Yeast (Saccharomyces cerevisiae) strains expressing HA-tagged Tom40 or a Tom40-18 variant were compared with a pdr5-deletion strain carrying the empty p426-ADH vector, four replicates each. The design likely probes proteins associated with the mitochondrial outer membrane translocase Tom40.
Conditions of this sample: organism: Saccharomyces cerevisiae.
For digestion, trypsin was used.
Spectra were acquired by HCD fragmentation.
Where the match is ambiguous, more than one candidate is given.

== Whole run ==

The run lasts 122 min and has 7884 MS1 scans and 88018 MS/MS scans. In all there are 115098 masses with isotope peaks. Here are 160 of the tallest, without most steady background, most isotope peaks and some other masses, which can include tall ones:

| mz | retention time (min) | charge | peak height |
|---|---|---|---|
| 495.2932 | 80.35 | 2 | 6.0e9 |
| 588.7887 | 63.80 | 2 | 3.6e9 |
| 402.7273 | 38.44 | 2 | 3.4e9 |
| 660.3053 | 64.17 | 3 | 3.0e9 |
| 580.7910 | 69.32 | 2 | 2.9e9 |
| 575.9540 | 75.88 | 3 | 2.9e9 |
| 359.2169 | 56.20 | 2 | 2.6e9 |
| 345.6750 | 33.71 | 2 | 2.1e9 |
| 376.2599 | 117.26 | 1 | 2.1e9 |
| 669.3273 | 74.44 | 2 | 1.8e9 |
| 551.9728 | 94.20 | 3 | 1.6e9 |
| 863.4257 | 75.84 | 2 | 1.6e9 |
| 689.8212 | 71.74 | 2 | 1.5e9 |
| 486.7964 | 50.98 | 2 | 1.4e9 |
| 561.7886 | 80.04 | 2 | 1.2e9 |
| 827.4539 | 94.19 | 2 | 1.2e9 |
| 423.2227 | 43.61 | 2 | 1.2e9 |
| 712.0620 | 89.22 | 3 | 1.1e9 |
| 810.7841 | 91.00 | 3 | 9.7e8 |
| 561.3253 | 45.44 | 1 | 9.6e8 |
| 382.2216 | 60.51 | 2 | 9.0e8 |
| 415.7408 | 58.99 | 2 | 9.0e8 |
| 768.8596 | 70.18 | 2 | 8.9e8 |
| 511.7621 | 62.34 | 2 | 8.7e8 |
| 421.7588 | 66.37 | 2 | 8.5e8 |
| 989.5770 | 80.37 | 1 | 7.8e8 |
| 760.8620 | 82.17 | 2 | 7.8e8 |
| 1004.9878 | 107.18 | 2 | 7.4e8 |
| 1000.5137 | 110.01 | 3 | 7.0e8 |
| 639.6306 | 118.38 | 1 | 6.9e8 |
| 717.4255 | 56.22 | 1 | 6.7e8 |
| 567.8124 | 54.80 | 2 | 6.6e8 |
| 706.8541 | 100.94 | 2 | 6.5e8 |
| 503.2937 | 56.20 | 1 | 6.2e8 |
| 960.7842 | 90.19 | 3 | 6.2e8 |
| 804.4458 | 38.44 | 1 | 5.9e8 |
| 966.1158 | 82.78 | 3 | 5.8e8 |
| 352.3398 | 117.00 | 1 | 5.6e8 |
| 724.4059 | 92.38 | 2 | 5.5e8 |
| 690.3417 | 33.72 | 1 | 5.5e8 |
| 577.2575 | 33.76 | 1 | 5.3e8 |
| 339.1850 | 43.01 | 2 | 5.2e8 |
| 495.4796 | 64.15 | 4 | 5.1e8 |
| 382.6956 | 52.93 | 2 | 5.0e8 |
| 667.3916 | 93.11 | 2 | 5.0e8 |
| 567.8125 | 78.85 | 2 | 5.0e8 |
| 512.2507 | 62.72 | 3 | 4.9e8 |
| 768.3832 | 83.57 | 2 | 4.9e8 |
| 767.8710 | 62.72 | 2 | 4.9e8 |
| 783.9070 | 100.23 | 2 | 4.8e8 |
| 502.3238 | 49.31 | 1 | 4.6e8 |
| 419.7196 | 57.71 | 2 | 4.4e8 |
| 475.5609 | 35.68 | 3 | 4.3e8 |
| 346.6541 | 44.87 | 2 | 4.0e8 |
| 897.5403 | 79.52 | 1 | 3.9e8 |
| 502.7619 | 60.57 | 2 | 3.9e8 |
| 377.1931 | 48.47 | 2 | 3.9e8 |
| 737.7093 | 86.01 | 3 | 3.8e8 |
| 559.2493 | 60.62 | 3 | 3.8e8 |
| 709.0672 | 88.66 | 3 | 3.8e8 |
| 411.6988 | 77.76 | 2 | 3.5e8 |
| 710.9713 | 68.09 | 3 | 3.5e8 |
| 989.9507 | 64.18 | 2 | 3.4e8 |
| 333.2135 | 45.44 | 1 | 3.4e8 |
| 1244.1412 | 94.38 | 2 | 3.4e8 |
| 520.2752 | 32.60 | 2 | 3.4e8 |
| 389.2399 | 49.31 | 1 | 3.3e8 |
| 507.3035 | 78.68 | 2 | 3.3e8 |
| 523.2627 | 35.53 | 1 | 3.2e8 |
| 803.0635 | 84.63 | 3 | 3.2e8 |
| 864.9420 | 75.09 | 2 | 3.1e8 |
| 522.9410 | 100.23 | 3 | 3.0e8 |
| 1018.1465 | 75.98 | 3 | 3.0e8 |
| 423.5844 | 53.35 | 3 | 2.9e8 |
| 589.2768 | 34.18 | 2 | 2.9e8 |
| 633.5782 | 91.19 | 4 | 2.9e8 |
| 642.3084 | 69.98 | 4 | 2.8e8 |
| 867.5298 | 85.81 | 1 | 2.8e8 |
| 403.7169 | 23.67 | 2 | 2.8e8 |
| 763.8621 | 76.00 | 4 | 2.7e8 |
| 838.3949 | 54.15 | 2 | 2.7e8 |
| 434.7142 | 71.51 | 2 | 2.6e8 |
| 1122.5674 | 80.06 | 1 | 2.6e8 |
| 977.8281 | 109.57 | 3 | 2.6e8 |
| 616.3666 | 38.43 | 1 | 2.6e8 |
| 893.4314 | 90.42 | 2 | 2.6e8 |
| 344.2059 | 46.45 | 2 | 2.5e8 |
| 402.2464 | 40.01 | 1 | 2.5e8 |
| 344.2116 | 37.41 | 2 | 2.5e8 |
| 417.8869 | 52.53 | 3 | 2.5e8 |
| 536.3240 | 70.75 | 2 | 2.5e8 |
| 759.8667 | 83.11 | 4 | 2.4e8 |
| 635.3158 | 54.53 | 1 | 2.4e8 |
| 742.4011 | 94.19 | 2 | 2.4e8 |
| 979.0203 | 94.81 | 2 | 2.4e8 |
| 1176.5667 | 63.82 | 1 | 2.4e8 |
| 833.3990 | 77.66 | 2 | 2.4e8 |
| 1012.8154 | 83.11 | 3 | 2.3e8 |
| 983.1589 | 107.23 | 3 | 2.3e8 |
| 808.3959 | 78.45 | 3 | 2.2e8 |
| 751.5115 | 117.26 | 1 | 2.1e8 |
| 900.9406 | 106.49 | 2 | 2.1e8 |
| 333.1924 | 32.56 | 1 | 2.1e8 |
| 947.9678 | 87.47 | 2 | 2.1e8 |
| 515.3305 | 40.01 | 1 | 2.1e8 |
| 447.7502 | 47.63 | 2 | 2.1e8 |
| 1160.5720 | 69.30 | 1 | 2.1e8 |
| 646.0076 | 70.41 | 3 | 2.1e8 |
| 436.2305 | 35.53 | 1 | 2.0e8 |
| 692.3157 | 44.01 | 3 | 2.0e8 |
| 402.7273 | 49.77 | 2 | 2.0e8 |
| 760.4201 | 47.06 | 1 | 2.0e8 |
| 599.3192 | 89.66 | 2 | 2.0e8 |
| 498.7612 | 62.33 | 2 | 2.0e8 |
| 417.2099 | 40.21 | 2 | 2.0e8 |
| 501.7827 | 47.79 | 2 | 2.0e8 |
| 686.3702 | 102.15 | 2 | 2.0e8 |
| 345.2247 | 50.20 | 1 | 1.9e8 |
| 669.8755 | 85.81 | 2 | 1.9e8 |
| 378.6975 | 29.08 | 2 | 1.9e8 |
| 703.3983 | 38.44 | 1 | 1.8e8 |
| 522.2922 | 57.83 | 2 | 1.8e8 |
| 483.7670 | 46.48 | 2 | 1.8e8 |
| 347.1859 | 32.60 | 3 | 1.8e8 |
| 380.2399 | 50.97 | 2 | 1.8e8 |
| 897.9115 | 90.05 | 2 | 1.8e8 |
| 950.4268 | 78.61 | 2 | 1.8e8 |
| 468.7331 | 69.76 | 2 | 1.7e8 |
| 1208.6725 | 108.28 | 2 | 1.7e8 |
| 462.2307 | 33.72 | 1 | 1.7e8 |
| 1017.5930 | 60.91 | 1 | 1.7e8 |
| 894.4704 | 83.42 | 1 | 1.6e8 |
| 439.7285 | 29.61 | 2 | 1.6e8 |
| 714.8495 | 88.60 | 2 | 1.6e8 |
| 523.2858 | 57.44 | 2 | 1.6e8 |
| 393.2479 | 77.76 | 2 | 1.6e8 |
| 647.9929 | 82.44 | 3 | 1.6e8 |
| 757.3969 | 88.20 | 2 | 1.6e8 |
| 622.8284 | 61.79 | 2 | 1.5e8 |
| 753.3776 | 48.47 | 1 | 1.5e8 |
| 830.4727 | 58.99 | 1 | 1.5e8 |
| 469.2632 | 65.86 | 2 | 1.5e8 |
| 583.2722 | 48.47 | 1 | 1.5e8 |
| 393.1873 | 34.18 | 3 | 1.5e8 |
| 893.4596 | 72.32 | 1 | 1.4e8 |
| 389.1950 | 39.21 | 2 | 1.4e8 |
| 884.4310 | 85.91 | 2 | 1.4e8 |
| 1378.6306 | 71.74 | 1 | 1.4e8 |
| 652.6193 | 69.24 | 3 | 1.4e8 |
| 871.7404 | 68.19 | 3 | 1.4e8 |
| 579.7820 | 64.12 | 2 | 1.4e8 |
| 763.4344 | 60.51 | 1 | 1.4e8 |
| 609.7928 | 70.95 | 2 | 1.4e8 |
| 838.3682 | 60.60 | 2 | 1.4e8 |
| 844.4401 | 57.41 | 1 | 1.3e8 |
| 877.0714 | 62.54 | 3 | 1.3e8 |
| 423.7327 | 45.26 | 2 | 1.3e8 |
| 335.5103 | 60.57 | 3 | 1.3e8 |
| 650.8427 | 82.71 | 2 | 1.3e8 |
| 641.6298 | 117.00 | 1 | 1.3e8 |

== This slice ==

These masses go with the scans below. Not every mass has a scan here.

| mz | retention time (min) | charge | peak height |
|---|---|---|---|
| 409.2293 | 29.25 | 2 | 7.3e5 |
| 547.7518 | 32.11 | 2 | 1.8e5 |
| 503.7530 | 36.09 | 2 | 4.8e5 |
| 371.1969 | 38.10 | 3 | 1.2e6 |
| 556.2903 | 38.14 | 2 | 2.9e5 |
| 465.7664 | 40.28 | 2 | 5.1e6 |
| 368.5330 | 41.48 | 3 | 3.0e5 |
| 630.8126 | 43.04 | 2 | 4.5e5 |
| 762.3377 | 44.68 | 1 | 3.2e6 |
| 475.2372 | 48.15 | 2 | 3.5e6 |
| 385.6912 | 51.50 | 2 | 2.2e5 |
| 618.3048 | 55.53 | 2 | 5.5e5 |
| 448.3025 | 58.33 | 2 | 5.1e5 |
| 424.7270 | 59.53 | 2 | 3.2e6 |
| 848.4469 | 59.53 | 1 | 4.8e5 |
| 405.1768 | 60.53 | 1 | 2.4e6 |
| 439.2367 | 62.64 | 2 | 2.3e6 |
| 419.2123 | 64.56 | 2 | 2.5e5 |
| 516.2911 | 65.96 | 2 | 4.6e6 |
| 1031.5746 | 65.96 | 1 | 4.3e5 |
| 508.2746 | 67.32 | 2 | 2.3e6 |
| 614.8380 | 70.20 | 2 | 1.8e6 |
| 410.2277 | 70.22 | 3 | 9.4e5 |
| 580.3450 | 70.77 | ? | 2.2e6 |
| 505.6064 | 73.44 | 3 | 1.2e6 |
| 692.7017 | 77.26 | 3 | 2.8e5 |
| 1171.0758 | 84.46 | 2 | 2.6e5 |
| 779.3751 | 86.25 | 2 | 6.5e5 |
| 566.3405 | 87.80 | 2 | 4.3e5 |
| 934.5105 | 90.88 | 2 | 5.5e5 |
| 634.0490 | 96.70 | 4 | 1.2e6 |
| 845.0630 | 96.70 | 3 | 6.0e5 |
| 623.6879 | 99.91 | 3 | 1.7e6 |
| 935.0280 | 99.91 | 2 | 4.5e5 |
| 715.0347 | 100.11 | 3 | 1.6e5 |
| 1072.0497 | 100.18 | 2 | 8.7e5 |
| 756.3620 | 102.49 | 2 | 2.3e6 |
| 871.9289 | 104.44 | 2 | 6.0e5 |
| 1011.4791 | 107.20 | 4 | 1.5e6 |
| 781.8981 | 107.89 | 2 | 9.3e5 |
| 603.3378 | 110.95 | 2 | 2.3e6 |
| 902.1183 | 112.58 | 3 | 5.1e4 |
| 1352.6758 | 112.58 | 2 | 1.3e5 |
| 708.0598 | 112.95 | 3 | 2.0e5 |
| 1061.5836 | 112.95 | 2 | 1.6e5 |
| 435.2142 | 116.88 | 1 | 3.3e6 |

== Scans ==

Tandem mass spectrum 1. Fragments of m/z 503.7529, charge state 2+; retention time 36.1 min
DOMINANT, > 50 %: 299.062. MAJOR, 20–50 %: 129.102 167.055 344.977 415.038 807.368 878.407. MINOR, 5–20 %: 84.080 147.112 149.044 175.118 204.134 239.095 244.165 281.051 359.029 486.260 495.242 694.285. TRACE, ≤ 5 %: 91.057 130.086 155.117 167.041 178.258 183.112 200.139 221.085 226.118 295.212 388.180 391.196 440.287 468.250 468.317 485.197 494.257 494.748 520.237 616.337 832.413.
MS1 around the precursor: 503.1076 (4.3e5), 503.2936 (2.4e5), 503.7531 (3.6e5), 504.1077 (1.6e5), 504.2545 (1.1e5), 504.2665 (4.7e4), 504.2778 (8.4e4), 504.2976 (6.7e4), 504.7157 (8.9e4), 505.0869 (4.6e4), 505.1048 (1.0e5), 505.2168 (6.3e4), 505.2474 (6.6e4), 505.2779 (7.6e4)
Suggested sequence: KALC[+71.0371]ESER (high, 90%)
Ions assigned:
* 878.407 = y7
* 807.368 = y6
* 694.285 = y5
* 175.118 = y1
* 495.242 = prec-NH3²⁺
* 84.080 = imm. K-NH3
* 494.748 = prec-H2O²⁺
* 391.196 = y3
* 520.237 = y4
* 295.212 = b3-H2O
* 200.139 = b2
* 183.112 = b2-NH3

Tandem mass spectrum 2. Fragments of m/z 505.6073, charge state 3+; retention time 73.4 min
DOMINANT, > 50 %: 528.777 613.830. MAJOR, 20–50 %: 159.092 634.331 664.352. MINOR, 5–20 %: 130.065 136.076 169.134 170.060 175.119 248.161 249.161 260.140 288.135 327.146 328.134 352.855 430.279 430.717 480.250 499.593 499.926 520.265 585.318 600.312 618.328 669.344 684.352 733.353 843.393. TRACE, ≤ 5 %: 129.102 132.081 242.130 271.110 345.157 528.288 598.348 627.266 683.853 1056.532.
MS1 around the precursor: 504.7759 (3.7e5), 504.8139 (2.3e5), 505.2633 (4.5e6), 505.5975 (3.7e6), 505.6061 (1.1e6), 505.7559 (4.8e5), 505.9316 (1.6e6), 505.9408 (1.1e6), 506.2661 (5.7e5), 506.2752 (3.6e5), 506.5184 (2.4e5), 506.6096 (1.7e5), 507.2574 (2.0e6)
Suggested sequence: RDGSLAWLRPDTK (high, 90%)
Ions assigned:
* 613.830 = y11-NH3²⁺
* 634.331 = b11²⁺
* 159.092 = imm. W
* 248.161 = y2
* 499.926 = prec-NH3³⁺
* 600.312 = b6
* 585.318 = y10-NH3²⁺
* 129.102 = y1-H2O
* 528.288 = b9²⁺

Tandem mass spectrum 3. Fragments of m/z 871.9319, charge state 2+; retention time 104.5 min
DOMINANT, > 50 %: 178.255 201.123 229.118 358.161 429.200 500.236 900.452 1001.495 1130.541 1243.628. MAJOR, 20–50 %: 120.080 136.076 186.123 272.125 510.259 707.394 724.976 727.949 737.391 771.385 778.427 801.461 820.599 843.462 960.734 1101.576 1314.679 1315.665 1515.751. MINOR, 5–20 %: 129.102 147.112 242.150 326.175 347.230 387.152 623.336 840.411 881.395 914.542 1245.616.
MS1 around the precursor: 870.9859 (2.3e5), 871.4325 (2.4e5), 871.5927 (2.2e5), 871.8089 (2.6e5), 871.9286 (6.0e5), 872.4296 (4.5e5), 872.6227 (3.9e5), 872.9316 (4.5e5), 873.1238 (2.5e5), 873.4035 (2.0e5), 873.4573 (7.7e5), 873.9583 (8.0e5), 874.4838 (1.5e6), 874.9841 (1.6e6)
Suggested sequence: DIEAALETYNLM[+31.9898]SLK (high, 90%)
Ions assigned:
* 201.123 = a2
* 1130.541 = y9
* 229.118 = b2
* 1243.628 = y10
* 1001.495 = y8
* 429.200 = b4
* 358.161 = b3
* 500.236 = b5
* 900.452 = y7
* 737.391 = y6
* 510.259 = y4
* 1314.679 = y11
* 136.076 = imm. Y
* 272.125 = int EAA
* 129.102 = y1-H2O
* 347.230 = y3
* 147.112 = y1
* 623.336 = y5

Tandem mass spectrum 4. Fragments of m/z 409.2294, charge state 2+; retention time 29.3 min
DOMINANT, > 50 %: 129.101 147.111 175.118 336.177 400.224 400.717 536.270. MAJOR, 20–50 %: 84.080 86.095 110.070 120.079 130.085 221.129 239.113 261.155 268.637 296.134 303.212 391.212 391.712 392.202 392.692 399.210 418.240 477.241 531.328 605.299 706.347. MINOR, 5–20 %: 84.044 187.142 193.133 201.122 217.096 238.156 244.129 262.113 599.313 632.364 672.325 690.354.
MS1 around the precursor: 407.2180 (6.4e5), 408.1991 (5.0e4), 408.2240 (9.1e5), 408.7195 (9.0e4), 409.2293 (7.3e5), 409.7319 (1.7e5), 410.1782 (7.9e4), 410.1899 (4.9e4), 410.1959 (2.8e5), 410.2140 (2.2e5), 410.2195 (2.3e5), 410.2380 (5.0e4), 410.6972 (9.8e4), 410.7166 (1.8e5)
Suggested sequence: QGTLDRK (very high, 98%)
Ions assigned:
* 129.101 = y1-H2O
* 147.111 = y1
* 400.224 = b4
* 400.717 = prec-NH3²⁺
* 336.177 = b6²⁺
* 418.240 = y3
* 130.085 = y1-NH3
* 86.095 = imm. L/I
* 84.080 = imm. K-NH3
* 303.212 = y2
* 531.328 = y4
* 84.044 = imm. Q-NH3
* 632.364 = y5

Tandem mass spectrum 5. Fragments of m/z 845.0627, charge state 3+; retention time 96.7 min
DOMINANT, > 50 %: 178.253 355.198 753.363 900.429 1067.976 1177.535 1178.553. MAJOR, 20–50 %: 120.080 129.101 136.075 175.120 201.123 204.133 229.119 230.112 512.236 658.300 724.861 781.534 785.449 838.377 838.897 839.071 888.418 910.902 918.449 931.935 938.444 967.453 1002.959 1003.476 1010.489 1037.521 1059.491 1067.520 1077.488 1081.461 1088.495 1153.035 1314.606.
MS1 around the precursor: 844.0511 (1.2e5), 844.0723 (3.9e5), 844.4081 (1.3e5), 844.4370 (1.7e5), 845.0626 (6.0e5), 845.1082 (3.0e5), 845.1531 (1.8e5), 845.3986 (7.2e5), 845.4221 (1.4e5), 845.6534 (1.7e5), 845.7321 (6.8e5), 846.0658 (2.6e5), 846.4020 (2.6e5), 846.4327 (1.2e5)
Suggested sequence: QTGLEALDYDIHNYFPQHSER (very high, 99%)
Ions assigned:
* 753.363 = y6
* 900.429 = y7
* 1177.535 = y9
* 1314.606 = y10
* 1003.476 = b17²⁺
* 967.453 = y15²⁺
* 512.236 = b5-NH3
* 910.902 = y14²⁺
* 120.080 = imm. F
* 839.071 = prec-H2O³⁺
* 136.075 = imm. Y
* 1088.495 = b10-H2O
* 1002.959 = y16²⁺
* 175.120 = y1
* 230.112 = b2

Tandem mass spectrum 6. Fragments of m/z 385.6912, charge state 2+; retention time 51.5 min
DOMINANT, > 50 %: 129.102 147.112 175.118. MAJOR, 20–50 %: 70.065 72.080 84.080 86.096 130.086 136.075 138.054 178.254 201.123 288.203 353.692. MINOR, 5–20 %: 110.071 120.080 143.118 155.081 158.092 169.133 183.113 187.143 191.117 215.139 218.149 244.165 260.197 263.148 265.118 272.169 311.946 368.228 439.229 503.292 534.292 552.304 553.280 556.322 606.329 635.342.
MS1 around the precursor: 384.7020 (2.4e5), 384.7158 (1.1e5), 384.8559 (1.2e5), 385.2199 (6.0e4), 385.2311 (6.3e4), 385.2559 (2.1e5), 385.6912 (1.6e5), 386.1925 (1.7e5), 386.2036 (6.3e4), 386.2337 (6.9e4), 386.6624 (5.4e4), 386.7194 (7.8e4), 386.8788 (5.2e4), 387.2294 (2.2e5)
Suggested sequence: no peptide assigned

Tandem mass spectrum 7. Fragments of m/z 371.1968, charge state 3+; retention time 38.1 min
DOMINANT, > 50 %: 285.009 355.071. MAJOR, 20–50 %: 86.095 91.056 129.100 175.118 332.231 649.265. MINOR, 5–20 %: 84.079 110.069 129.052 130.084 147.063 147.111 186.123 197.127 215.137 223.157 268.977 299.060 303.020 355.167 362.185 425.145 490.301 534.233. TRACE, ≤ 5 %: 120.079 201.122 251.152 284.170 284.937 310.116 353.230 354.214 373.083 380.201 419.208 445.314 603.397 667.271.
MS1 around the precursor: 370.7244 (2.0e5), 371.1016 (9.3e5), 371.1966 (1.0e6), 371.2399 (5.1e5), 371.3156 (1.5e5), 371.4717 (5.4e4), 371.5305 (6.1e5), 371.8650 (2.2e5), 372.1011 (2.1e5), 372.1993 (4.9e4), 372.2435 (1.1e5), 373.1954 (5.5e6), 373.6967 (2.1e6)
Suggested sequence: ELHGDDIGKK (high, 90%)
Ions assigned:
* 332.231 = y3
* 86.095 = imm. L/I
* 649.265 = b6-H2O
* 110.069 = imm. H
* 147.111 = y1
* 425.145 = int HGDD
* 223.157 = y4²⁺
* 534.233 = b5-H2O
* 362.185 = b3-H2O
* 130.084 = y1-NH3
* 215.137 = a2
* 419.208 = b4-H2O
* 667.271 = b6
* 445.314 = y4
* 310.116 = int HGD

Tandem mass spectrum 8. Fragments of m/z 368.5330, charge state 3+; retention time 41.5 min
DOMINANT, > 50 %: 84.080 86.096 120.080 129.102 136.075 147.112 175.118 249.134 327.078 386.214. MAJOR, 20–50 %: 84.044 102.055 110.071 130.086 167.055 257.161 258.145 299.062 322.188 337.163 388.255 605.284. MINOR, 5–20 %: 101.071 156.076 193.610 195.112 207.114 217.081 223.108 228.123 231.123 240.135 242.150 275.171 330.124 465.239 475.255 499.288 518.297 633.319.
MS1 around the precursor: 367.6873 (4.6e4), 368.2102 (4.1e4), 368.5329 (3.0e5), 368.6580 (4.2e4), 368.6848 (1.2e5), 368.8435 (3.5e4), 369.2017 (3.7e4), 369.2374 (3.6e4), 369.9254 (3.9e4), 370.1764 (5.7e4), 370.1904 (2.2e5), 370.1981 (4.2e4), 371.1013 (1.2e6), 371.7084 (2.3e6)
Suggested sequence: KHFSSELQK (very high, 99%)
Ions assigned:
* 129.102 = y1-H2O
* 86.096 = imm. L/I
* 84.080 = imm. K-NH3
* 120.080 = imm. F
* 147.112 = y1
* 249.134 = b2-NH3
* 258.145 = y2-NH3
* 110.071 = imm. H
* 130.086 = y1-NH3
* 102.055 = imm. E
* 84.044 = imm. E-H2O
* 257.161 = y2-H2O
* 388.255 = y3
* 499.288 = y4-H2O
* 275.171 = y2
* 101.071 = imm. Q
* 207.114 = b3²⁺

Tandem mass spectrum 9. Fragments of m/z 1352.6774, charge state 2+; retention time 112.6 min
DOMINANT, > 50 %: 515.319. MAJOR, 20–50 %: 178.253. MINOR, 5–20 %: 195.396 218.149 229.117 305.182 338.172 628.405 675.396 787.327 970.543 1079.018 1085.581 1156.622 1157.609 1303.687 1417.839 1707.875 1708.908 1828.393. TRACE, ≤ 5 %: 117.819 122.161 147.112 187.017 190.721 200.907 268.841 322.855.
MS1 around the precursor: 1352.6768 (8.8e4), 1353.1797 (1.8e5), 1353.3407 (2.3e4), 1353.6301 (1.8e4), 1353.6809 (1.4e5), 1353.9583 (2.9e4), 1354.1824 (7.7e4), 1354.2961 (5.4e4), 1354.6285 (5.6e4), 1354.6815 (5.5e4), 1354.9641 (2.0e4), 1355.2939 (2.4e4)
Suggested sequence: VEETYDFLYQLFADNDLIPISAK (very high, 99%)
Ions assigned:
* 515.319 = y5
* 1303.687 = y12
* 305.182 = y3
* 1156.622 = y11
* 1085.581 = y10
* 1707.875 = y15
* 628.405 = y6
* 970.543 = y9
* 229.117 = b2
* 218.149 = y2
* 147.112 = y1

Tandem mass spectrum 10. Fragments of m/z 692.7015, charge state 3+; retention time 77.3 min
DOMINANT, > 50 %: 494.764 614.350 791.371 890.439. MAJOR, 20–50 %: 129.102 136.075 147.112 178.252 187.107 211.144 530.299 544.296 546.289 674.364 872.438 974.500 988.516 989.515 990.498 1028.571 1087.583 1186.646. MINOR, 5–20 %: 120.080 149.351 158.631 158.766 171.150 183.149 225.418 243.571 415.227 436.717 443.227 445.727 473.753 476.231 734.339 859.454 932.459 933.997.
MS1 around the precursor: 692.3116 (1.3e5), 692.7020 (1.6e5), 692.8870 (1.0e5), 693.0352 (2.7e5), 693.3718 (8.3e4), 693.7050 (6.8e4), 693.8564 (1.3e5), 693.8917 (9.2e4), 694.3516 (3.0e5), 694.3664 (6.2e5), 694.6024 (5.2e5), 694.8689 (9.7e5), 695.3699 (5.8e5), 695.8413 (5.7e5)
Suggested sequence: LPLVGGHEGAGVVVGMGENVKG (high, 90%)
Ions assigned:
* 791.371 = y8
* 890.439 = y9
* 494.764 = b11²⁺
* 872.438 = y9-H2O
* 989.515 = y10
* 1087.583 = b12
* 546.289 = y5
* 988.516 = b11
* 544.296 = b12²⁺
* 1186.646 = b13
* 187.107 = y2-NH3
* 211.144 = b2
* 734.339 = y7
* 445.727 = y9²⁺
* 183.149 = a2
* 436.717 = y9-H2O²⁺

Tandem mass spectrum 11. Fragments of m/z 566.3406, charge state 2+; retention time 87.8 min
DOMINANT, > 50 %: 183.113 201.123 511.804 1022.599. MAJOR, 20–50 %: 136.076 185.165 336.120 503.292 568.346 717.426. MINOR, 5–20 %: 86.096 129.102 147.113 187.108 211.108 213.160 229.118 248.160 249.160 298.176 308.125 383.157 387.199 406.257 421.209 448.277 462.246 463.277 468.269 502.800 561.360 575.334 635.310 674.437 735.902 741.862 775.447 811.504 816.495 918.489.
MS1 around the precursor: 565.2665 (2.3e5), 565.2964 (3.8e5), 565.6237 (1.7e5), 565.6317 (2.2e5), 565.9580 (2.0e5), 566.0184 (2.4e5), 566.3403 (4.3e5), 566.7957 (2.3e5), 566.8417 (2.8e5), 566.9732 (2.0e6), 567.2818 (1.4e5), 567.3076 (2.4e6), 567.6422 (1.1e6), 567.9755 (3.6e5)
Suggested sequence: TTLVSLTQLR (low, 60%)
Ions assigned:
* 717.426 = y6
* 86.096 = imm. L/I
* 816.495 = y7
* 298.176 = b3-H2O

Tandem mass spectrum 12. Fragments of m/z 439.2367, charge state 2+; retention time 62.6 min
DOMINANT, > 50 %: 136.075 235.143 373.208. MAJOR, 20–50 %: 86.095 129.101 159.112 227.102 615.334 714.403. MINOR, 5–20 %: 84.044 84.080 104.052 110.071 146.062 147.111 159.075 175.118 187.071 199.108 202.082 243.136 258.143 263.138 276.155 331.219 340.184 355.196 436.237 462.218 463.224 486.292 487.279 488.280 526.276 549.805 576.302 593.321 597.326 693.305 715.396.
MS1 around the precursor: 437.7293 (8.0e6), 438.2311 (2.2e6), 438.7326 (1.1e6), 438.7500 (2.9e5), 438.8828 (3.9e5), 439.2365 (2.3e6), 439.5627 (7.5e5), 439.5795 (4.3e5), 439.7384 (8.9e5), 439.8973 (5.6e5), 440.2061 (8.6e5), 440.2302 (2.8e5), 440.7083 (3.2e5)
Suggested sequence: YVELPEK (very high, 99%)
Ions assigned:
* 136.075 = imm. Y
* 373.208 = y3
* 235.143 = a2
* 615.334 = y5
* 129.101 = y1-H2O
* 86.095 = imm. L/I
* 227.102 = int PE
* 714.403 = y6
* 486.292 = y4
* 147.111 = y1
* 597.326 = y5-H2O
* 263.138 = b2
* 84.080 = imm. K-NH3
* 355.196 = y3-H2O
* 340.184 = int ELP
* 276.155 = y2
* 243.136 = int EL
* 258.143 = y2-H2O
* 199.108 = int PE-CO
* 84.044 = imm. E-H2O

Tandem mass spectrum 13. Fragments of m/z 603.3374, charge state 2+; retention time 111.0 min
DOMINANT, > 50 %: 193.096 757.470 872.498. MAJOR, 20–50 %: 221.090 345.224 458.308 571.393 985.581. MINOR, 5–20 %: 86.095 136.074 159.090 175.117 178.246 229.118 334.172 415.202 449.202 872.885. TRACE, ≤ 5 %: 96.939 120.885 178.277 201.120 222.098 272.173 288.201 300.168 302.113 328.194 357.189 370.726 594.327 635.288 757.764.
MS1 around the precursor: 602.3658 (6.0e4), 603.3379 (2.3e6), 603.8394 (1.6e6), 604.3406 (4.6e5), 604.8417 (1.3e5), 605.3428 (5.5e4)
Suggested sequence: GYLDWLLGLR (very high, 99%)
Ions assigned:
* 872.498 = y7
* 193.096 = a2
* 757.470 = y6
* 985.581 = y8
* 458.308 = y4
* 571.393 = y5
* 221.090 = b2
* 345.224 = y3
* 136.074 = imm. Y
* 86.095 = imm. L/I
* 334.172 = b3
* 175.117 = y1
* 449.202 = b4
* 159.090 = imm. W
* 229.118 = int LD
* 302.113 = int DW
* 288.201 = y2
* 272.173 = int WL-CO
* 300.168 = int WL
* 594.327 = prec-H2O²⁺
* 370.726 = y6-NH3²⁺
* 635.288 = b5
* 328.194 = y3-NH3

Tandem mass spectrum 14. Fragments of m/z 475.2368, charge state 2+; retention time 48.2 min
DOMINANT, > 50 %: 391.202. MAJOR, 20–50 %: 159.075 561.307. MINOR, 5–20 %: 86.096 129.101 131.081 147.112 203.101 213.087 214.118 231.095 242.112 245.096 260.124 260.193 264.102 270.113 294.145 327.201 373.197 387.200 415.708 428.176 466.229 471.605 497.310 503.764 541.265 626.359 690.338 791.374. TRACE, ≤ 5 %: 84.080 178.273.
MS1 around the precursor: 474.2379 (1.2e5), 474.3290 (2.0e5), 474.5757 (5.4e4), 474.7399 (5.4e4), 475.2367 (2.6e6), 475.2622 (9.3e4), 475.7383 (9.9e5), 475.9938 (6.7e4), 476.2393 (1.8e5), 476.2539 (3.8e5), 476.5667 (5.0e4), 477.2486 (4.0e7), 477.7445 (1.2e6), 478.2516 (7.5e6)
Suggested sequence: TGTEGIPM[+15.9949]K (very high, 99%)
Ions assigned:
* 391.202 = y3
* 159.075 = b2
* 561.307 = y5
* 327.201 = y3-CH4SO
* 466.229 = prec-H2O²⁺
* 690.338 = y6
* 242.112 = b3-H2O
* 203.101 = int TE-CO
* 147.112 = y1
* 129.101 = y1-H2O
* 131.081 = a2
* 260.124 = b3
* 415.708 = y8-H2O²⁺
* 541.265 = b6-H2O
* 428.176 = b5-H2O
* 231.095 = int TE
* 213.087 = int TE-H2O
* 294.145 = y2
* 86.096 = imm. L/I
* 387.200 = y7-H2O²⁺
* 84.080 = imm. K-NH3

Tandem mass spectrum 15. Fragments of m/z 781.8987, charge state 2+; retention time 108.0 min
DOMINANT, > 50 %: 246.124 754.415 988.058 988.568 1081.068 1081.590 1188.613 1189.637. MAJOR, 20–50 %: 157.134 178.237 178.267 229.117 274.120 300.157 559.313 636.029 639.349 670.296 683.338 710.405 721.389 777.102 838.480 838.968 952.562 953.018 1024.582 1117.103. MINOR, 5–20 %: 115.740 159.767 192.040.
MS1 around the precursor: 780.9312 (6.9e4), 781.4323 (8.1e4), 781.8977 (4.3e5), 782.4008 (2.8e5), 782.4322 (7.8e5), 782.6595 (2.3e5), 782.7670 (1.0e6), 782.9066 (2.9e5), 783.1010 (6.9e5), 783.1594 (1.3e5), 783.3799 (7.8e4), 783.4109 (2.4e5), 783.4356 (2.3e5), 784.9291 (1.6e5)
Suggested sequence: unknown

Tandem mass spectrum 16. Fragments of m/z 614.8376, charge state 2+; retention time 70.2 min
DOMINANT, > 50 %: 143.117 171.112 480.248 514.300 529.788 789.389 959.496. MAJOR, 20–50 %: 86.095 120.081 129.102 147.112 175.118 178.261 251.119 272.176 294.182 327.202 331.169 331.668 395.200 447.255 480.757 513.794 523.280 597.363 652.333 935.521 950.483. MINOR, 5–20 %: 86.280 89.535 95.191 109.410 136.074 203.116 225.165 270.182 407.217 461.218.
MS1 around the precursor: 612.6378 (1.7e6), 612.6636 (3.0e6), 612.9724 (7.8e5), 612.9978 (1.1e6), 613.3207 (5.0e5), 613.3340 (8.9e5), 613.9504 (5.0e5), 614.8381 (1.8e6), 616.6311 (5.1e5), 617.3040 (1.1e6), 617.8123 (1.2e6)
Suggested sequence: GLVGLHETQFK (very high, 99%)
Ions assigned:
* 959.496 = y8
* 529.788 = y9²⁺
* 789.389 = y6
* 480.248 = y8²⁺
* 171.112 = b2
* 143.117 = a2
* 652.333 = y5
* 129.102 = y1-H2O
* 147.112 = y1
* 395.200 = y6²⁺
* 294.182 = y2
* 327.202 = b4
* 523.280 = y4
* 120.081 = imm. F
* 86.095 = imm. L/I
* 270.182 = b3

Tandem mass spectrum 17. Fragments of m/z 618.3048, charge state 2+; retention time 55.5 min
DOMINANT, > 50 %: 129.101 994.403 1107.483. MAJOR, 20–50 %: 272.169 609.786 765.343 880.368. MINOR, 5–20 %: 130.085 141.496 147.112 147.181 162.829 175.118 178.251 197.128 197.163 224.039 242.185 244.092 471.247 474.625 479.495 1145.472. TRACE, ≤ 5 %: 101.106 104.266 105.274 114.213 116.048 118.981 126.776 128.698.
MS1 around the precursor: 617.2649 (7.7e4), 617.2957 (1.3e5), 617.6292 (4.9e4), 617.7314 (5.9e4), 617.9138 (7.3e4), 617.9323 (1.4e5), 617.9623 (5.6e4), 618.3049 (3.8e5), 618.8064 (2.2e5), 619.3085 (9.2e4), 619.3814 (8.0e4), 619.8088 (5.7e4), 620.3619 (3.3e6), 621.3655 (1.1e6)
Suggested sequence: KLNDSSTWER (high, 90%)
Ions assigned:
* 994.403 = y8
* 1107.483 = y9
* 765.343 = y6
* 880.368 = y7
* 609.786 = prec-NH3²⁺
* 175.118 = y1
* 471.247 = b4
* 242.185 = b2
* 101.106 = a1

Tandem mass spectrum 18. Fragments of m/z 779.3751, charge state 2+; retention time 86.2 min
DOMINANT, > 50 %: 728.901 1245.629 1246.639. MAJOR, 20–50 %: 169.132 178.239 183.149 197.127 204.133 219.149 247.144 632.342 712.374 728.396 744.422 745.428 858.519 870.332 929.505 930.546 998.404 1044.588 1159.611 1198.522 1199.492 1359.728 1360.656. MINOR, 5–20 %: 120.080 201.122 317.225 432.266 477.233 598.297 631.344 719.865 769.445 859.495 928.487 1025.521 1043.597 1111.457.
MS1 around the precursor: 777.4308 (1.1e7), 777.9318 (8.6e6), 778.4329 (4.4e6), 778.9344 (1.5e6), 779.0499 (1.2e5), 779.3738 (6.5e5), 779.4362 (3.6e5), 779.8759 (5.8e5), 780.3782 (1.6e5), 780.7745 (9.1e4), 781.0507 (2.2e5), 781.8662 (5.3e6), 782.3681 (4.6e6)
Suggested sequence: VFLSLQYDDGGSEK (high, 90%)
Ions assigned:
* 247.144 = b2
* 998.404 = y9
* 219.149 = a2
* 1198.522 = y11
* 120.080 = imm. F
* 477.233 = y5

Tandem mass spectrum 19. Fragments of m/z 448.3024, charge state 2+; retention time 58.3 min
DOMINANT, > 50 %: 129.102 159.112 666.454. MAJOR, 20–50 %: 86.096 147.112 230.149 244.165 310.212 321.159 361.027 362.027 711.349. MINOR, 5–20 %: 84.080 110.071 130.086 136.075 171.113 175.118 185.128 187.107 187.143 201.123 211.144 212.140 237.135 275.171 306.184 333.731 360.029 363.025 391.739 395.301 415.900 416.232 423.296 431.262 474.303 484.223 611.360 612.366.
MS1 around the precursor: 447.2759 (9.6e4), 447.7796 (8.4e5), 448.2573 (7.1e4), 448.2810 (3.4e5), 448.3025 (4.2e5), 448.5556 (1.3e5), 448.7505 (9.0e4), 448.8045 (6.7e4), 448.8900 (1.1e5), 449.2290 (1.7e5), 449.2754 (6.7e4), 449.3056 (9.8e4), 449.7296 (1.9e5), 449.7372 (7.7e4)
Suggested sequence: TKPLVLPK (high, 90%)
Ions assigned:
* 129.102 = y1-H2O
* 666.454 = y6
* 86.096 = imm. L/I
* 310.212 = int PLV
* 147.112 = y1
* 244.165 = y2
* 230.149 = b2
* 423.296 = int PLVL
* 333.731 = y6²⁺
* 84.080 = imm. K-NH3
* 130.086 = y1-NH3
* 212.140 = b2-H2O

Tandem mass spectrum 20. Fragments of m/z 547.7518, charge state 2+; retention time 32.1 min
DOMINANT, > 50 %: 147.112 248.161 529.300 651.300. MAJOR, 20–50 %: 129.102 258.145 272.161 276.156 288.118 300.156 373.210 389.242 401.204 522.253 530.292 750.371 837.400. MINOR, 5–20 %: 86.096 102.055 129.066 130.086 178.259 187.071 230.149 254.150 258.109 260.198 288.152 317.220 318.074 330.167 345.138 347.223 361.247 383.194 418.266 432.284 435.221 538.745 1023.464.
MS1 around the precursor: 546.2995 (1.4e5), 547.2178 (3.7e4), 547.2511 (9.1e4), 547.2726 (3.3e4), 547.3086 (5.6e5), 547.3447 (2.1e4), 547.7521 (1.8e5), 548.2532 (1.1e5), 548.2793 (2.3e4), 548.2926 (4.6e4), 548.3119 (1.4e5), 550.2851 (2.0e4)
Suggested sequence: AGESVESSNSK (very high, 99%)
Ions assigned:
* 651.300 = y6
* 147.112 = y1
* 837.400 = y8
* 522.253 = y5
* 129.102 = y1-H2O
* 750.371 = y7
* 129.066 = b2
* 102.055 = imm. E
* 258.109 = b3
* 130.086 = y1-NH3
* 435.221 = y4
* 538.745 = prec-H2O²⁺
* 1023.464 = y10
* 345.138 = b4

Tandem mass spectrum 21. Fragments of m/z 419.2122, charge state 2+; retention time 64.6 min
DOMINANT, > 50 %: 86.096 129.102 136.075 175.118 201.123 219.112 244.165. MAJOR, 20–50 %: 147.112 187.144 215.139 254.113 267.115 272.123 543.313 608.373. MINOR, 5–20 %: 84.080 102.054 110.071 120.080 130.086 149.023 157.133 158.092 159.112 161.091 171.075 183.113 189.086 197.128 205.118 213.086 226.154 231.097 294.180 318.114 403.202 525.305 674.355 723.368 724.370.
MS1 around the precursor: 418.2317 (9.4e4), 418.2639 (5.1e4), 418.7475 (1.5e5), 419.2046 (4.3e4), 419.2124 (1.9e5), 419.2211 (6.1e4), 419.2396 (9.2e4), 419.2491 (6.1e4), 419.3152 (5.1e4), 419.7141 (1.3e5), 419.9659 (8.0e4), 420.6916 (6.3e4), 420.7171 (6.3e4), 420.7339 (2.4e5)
Suggested sequence: YMEGIPK (moderate, 80%)
Ions assigned:
* 244.165 = y2
* 136.075 = imm. Y
* 86.096 = imm. L/I
* 129.102 = y1-H2O
* 147.112 = y1
* 267.115 = a2
* 543.313 = y5
* 84.080 = imm. K-NH3
* 130.086 = y1-NH3
* 674.355 = y6
* 226.154 = y2-H2O
* 318.114 = int MEG
* 525.305 = y5-H2O
* 102.054 = imm. E

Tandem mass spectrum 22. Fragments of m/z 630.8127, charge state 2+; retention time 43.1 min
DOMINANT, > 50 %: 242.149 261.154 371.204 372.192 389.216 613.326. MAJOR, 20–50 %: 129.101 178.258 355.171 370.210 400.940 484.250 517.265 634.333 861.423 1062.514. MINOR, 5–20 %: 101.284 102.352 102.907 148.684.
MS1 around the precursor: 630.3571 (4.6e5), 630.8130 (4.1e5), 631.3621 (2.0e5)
Suggested sequence: none found

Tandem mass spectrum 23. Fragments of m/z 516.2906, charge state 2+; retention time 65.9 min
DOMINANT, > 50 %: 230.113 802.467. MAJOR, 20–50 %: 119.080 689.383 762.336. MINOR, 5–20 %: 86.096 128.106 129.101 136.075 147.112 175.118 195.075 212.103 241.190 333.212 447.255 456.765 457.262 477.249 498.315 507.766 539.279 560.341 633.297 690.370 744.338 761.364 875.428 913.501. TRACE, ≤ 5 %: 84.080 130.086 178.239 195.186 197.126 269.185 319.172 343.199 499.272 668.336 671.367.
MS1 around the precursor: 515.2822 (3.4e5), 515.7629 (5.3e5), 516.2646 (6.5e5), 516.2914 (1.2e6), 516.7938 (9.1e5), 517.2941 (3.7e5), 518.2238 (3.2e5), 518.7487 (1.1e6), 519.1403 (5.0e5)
Suggested sequence: TQLELNSVK (very high, 99%)
Ions assigned:
* 802.467 = y7
* 230.113 = b2
* 689.383 = y6
* 560.341 = y5
* 129.101 = y1-H2O
* 86.096 = imm. L/I
* 147.112 = y1
* 913.501 = y8-NH3
* 447.255 = y4
* 333.212 = y3
* 456.765 = y8-H2O²⁺
* 212.103 = b2-H2O
* 343.199 = b3
* 671.367 = y6-H2O
* 84.080 = imm. K-NH3
* 130.086 = y1-NH3

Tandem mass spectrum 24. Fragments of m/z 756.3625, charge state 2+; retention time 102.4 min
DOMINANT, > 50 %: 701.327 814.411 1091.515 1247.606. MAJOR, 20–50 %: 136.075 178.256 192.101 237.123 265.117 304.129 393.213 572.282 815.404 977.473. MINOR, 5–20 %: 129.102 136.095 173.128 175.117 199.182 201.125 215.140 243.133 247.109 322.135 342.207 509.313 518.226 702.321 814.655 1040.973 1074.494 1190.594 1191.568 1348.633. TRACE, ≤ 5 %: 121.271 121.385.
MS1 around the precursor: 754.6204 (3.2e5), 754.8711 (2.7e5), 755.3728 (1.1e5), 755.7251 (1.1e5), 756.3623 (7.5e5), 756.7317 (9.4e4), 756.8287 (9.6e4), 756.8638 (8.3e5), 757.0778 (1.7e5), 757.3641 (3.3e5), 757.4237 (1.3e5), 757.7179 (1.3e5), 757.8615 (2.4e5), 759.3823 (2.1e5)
Suggested sequence: YTGVNYIESYFR (very high, 99%)
Ions assigned:
* 1091.515 = y8
* 701.327 = y5
* 1247.606 = y10
* 814.411 = y6
* 977.473 = y7
* 136.075 = imm. Y
* 237.123 = a2
* 304.129 = b3-H2O
* 572.282 = y4
* 265.117 = b2
* 247.109 = b2-H2O
* 175.117 = y1
* 1190.594 = y9
* 322.135 = b3
* 518.226 = b5-NH3
* 1074.494 = y8-NH3
* 1348.633 = y11
* 215.140 = int IE-CO
* 243.133 = int IE

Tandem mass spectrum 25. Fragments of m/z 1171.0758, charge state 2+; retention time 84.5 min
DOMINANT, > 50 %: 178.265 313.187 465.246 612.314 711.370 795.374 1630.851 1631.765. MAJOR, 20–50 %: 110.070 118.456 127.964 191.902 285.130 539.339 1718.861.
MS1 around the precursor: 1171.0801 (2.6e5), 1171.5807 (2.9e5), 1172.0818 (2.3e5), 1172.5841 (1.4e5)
Suggested sequence: [+42.0106]-ATLHFVPQHEEEQVYSISGK (low, 60%)
Ions assigned:
* 612.314 = b5
* 465.246 = b4
* 711.370 = b6
* 110.070 = imm. H

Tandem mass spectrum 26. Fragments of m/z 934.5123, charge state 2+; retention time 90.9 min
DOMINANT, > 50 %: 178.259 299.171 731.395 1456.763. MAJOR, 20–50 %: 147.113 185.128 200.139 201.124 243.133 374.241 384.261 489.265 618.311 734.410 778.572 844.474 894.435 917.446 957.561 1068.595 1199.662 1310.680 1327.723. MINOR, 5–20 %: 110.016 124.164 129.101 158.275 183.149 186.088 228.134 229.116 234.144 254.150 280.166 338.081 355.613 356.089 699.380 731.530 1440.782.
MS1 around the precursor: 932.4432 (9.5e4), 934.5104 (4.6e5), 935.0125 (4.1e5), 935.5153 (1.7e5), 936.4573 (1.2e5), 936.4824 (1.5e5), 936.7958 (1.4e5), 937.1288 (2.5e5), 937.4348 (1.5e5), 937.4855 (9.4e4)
Suggested sequence: IANIEQNQLLLEDNLK (very high, 99%)
Ions assigned:
* 299.171 = b3
* 731.395 = y6
* 1456.763 = y12
* 844.474 = y7
* 618.311 = y5
* 1199.662 = y10
* 957.561 = y8
* 1327.723 = y11
* 147.113 = y1
* 1310.680 = y11-NH3
* 200.139 = int NI-CO
* 489.265 = y4
* 243.133 = int IE
* 374.241 = y3
* 894.435 = b8-NH3
* 1068.595 = y9-NH3
* 185.128 = b2
* 186.088 = int AN
* 228.134 = int NI
* 129.101 = y1-H2O

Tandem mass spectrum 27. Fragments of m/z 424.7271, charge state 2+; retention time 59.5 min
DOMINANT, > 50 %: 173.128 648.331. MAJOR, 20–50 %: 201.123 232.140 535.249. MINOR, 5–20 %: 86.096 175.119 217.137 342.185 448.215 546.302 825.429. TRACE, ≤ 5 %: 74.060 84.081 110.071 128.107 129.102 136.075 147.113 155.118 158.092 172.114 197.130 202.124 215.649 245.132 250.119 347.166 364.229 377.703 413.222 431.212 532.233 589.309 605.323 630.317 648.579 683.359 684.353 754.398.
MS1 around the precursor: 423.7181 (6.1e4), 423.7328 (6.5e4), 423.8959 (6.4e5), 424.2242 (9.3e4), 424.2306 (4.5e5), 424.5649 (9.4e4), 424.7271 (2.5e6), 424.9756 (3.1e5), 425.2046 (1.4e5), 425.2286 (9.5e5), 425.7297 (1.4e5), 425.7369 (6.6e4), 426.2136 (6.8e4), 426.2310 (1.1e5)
Suggested sequence: SILSTDGR (very high, 99%)
Ions assigned:
* 173.128 = a2
* 648.331 = y6
* 535.249 = y5
* 201.123 = b2
* 232.140 = y2
* 86.096 = imm. L/I
* 175.119 = y1
* 448.215 = y4
* 630.317 = y6-H2O
* 158.092 = y1-NH3
* 347.166 = y3
* 74.060 = imm. T

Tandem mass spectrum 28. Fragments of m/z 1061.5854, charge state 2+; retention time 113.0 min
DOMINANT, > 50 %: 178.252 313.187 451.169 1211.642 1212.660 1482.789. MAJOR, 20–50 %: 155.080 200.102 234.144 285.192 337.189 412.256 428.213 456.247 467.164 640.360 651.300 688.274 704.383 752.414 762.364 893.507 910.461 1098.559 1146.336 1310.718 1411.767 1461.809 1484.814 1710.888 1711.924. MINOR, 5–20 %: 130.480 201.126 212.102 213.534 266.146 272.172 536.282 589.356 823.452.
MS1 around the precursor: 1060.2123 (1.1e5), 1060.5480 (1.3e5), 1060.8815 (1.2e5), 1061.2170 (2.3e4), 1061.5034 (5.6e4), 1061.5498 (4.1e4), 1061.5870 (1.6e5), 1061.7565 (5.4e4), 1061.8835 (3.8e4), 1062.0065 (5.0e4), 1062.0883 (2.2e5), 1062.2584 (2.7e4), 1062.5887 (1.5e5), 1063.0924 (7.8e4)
Suggested sequence: AAGLVDIATVLSTSAYLIESK (very high, 99%)
Ions assigned:
* 1482.789 = y14
* 313.187 = b4
* 1212.660 = b13
* 1211.642 = y11
* 1098.559 = y10
* 1411.767 = y13
* 285.192 = a4
* 1710.888 = y16
* 200.102 = b3
* 1310.718 = y12
* 640.360 = b7
* 412.256 = b5
* 234.144 = y2
* 752.414 = y6
* 893.507 = b10-H2O
* 589.356 = y5
* 823.452 = y7

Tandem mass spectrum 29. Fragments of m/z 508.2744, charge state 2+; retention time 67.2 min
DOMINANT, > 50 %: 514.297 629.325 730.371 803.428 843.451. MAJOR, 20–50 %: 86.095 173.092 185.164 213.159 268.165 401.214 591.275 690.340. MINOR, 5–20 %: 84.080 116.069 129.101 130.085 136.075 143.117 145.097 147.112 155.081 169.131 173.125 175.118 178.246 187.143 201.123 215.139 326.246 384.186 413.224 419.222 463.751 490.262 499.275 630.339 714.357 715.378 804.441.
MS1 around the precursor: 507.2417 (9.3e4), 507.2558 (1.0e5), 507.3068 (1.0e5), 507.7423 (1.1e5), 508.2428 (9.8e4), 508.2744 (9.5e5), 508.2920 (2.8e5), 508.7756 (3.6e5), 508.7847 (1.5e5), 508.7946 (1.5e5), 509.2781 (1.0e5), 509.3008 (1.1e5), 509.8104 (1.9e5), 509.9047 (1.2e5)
Suggested sequence: ATLTDLPER (very high, 99%)
Ions assigned:
* 730.371 = y6
* 629.325 = y5
* 514.297 = y4
* 843.451 = y7
* 86.095 = imm. L/I
* 401.214 = y3
* 268.165 = b3-H2O
* 173.092 = b2
* 187.143 = int TL-CO
* 145.097 = a2
* 175.118 = y1
* 215.139 = int TL
* 463.751 = y8-H2O²⁺
* 155.081 = b2-H2O
* 413.224 = y7-H2O²⁺
* 384.186 = y3-NH3

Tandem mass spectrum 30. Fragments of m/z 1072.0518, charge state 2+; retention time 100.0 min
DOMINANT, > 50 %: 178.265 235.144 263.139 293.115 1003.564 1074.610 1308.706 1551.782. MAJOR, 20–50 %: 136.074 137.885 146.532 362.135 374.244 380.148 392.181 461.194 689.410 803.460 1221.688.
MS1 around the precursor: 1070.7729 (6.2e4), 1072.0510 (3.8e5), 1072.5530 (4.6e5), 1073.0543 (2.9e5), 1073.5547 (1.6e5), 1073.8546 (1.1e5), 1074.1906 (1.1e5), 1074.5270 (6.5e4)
Suggested sequence: VYESLGGESFASLNTTLNLK (very high, 99%)
Ions assigned:
* 1551.782 = y15
* 235.144 = a2
* 1308.706 = y12
* 1074.610 = y10
* 263.139 = b2
* 1003.564 = y9
* 803.460 = y7
* 1221.688 = y11
* 689.410 = y6
* 136.074 = imm. Y
* 392.181 = b3
* 374.244 = y3

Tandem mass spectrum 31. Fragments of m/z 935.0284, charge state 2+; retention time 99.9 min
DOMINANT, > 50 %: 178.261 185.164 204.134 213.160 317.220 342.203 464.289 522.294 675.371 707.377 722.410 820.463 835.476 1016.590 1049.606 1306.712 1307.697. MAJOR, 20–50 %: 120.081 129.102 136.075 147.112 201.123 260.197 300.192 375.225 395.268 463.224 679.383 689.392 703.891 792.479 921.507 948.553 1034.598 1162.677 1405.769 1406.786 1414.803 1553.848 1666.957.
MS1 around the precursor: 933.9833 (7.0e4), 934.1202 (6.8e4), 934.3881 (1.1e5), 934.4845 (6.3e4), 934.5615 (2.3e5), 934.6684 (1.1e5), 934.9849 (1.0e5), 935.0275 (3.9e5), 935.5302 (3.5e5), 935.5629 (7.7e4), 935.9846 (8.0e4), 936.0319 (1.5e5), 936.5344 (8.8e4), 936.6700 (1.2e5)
Suggested sequence: IVELDHLTITGNVFLGK (very high, 99%)
Ions assigned:
* 204.134 = y2
* 1049.606 = y10
* 317.220 = y3
* 185.164 = a2
* 835.476 = y8
* 707.377 = b6
* 1306.712 = b12
* 213.160 = b2
* 820.463 = b7
* 1016.590 = b9-H2O
* 342.203 = b3
* 464.289 = y4
* 1162.677 = y11
* 147.112 = y1
* 921.507 = b8
* 1405.769 = b13
* 129.102 = y1-H2O
* 120.081 = imm. F
* 300.192 = y3-NH3
* 1034.598 = b9
* 948.553 = y9
* 679.383 = a6

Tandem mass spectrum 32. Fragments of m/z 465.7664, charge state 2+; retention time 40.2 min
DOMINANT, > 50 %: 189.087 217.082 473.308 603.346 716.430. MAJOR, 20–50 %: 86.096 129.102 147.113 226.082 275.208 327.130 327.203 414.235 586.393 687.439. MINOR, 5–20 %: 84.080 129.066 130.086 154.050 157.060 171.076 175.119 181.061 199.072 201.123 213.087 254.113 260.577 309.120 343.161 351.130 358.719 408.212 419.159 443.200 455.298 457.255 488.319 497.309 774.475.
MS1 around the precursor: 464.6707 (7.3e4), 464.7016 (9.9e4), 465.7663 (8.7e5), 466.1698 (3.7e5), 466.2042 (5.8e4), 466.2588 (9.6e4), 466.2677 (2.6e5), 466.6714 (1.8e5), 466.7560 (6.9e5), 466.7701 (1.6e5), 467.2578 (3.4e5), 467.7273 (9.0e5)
Suggested sequence: [+42.0106]-NSTIPTKK (high, 90%)
Ions assigned:
* 473.308 = y4
* 687.439 = y6
* 129.102 = y1-H2O
* 147.113 = y1
* 275.208 = y2
* 86.096 = imm. L/I
* 226.082 = b2-H2O
* 327.203 = int PTK
* 586.393 = y5
* 327.130 = b3-H2O
* 130.086 = y1-NH3
* 455.298 = y4-H2O
* 84.080 = imm. K-NH3
* 774.475 = y7
* 129.066 = a1
* 457.255 = prec-NH3²⁺
* 157.060 = b1

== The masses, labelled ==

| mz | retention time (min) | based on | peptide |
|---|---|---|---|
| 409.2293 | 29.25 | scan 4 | QGTLDRK |
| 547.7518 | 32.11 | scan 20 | AGESVESSNSK |
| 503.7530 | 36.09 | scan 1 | KALC[+71.0371]ESER |
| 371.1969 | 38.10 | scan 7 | ELHGDDIGKK |
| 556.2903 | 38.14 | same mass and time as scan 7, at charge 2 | ELHGDDIGKK |
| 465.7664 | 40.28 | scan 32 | [+42.0106]-NSTIPTKK |
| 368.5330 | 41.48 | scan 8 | KHFSSELQK |
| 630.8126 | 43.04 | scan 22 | unlabelled |
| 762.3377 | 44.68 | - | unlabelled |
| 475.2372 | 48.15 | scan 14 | TGTEGIPM[+15.9949]K |
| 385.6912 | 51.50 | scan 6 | unlabelled |
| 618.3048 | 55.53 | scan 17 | KLNDSSTWER |
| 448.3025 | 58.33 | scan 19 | TKPLVLPK |
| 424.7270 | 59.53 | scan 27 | SILSTDGR |
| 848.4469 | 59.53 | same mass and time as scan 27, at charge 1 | SILSTDGR |
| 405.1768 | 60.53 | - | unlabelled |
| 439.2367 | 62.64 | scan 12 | YVELPEK |
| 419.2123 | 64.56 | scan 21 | YMEGIPK (uncertain) |
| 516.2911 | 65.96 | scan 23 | TQLELNSVK |
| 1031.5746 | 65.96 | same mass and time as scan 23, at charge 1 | TQLELNSVK |
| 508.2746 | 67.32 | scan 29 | ATLTDLPER |
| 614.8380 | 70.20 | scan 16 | GLVGLHETQFK |
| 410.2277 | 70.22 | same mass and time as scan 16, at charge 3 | GLVGLHETQFK |
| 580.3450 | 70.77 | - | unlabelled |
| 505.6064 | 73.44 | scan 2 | RDGSLAWLRPDTK |
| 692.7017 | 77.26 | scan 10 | LPLVGGHEGAGVVVGMGENVKG |
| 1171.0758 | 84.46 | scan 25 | [+42.0106]-ATLHFVPQHEEEQVYSISGK (uncertain) |
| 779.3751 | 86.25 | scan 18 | VFLSLQYDDGGSEK |
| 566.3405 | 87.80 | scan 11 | TTLVSLTQLR (uncertain) |
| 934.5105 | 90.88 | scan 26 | IANIEQNQLLLEDNLK |
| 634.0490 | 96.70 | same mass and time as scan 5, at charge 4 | QTGLEALDYDIHNYFPQHSER |
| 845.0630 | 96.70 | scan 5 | QTGLEALDYDIHNYFPQHSER |
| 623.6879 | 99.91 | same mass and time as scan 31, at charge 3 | IVELDHLTITGNVFLGK |
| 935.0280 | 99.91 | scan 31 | IVELDHLTITGNVFLGK |
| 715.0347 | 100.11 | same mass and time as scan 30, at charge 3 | VYESLGGESFASLNTTLNLK |
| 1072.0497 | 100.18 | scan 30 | VYESLGGESFASLNTTLNLK |
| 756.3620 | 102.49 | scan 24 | YTGVNYIESYFR |
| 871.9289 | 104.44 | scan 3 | DIEAALETYNLM[+31.9898]SLK |
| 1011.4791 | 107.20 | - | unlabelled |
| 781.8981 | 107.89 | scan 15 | unlabelled |
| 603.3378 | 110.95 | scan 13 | GYLDWLLGLR |
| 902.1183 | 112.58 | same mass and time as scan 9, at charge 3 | VEETYDFLYQLFADNDLIPISAK |
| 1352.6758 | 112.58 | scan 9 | VEETYDFLYQLFADNDLIPISAK |
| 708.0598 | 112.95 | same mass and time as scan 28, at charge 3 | AAGLVDIATVLSTSAYLIESK |
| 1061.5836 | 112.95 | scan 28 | AAGLVDIATVLSTSAYLIESK |
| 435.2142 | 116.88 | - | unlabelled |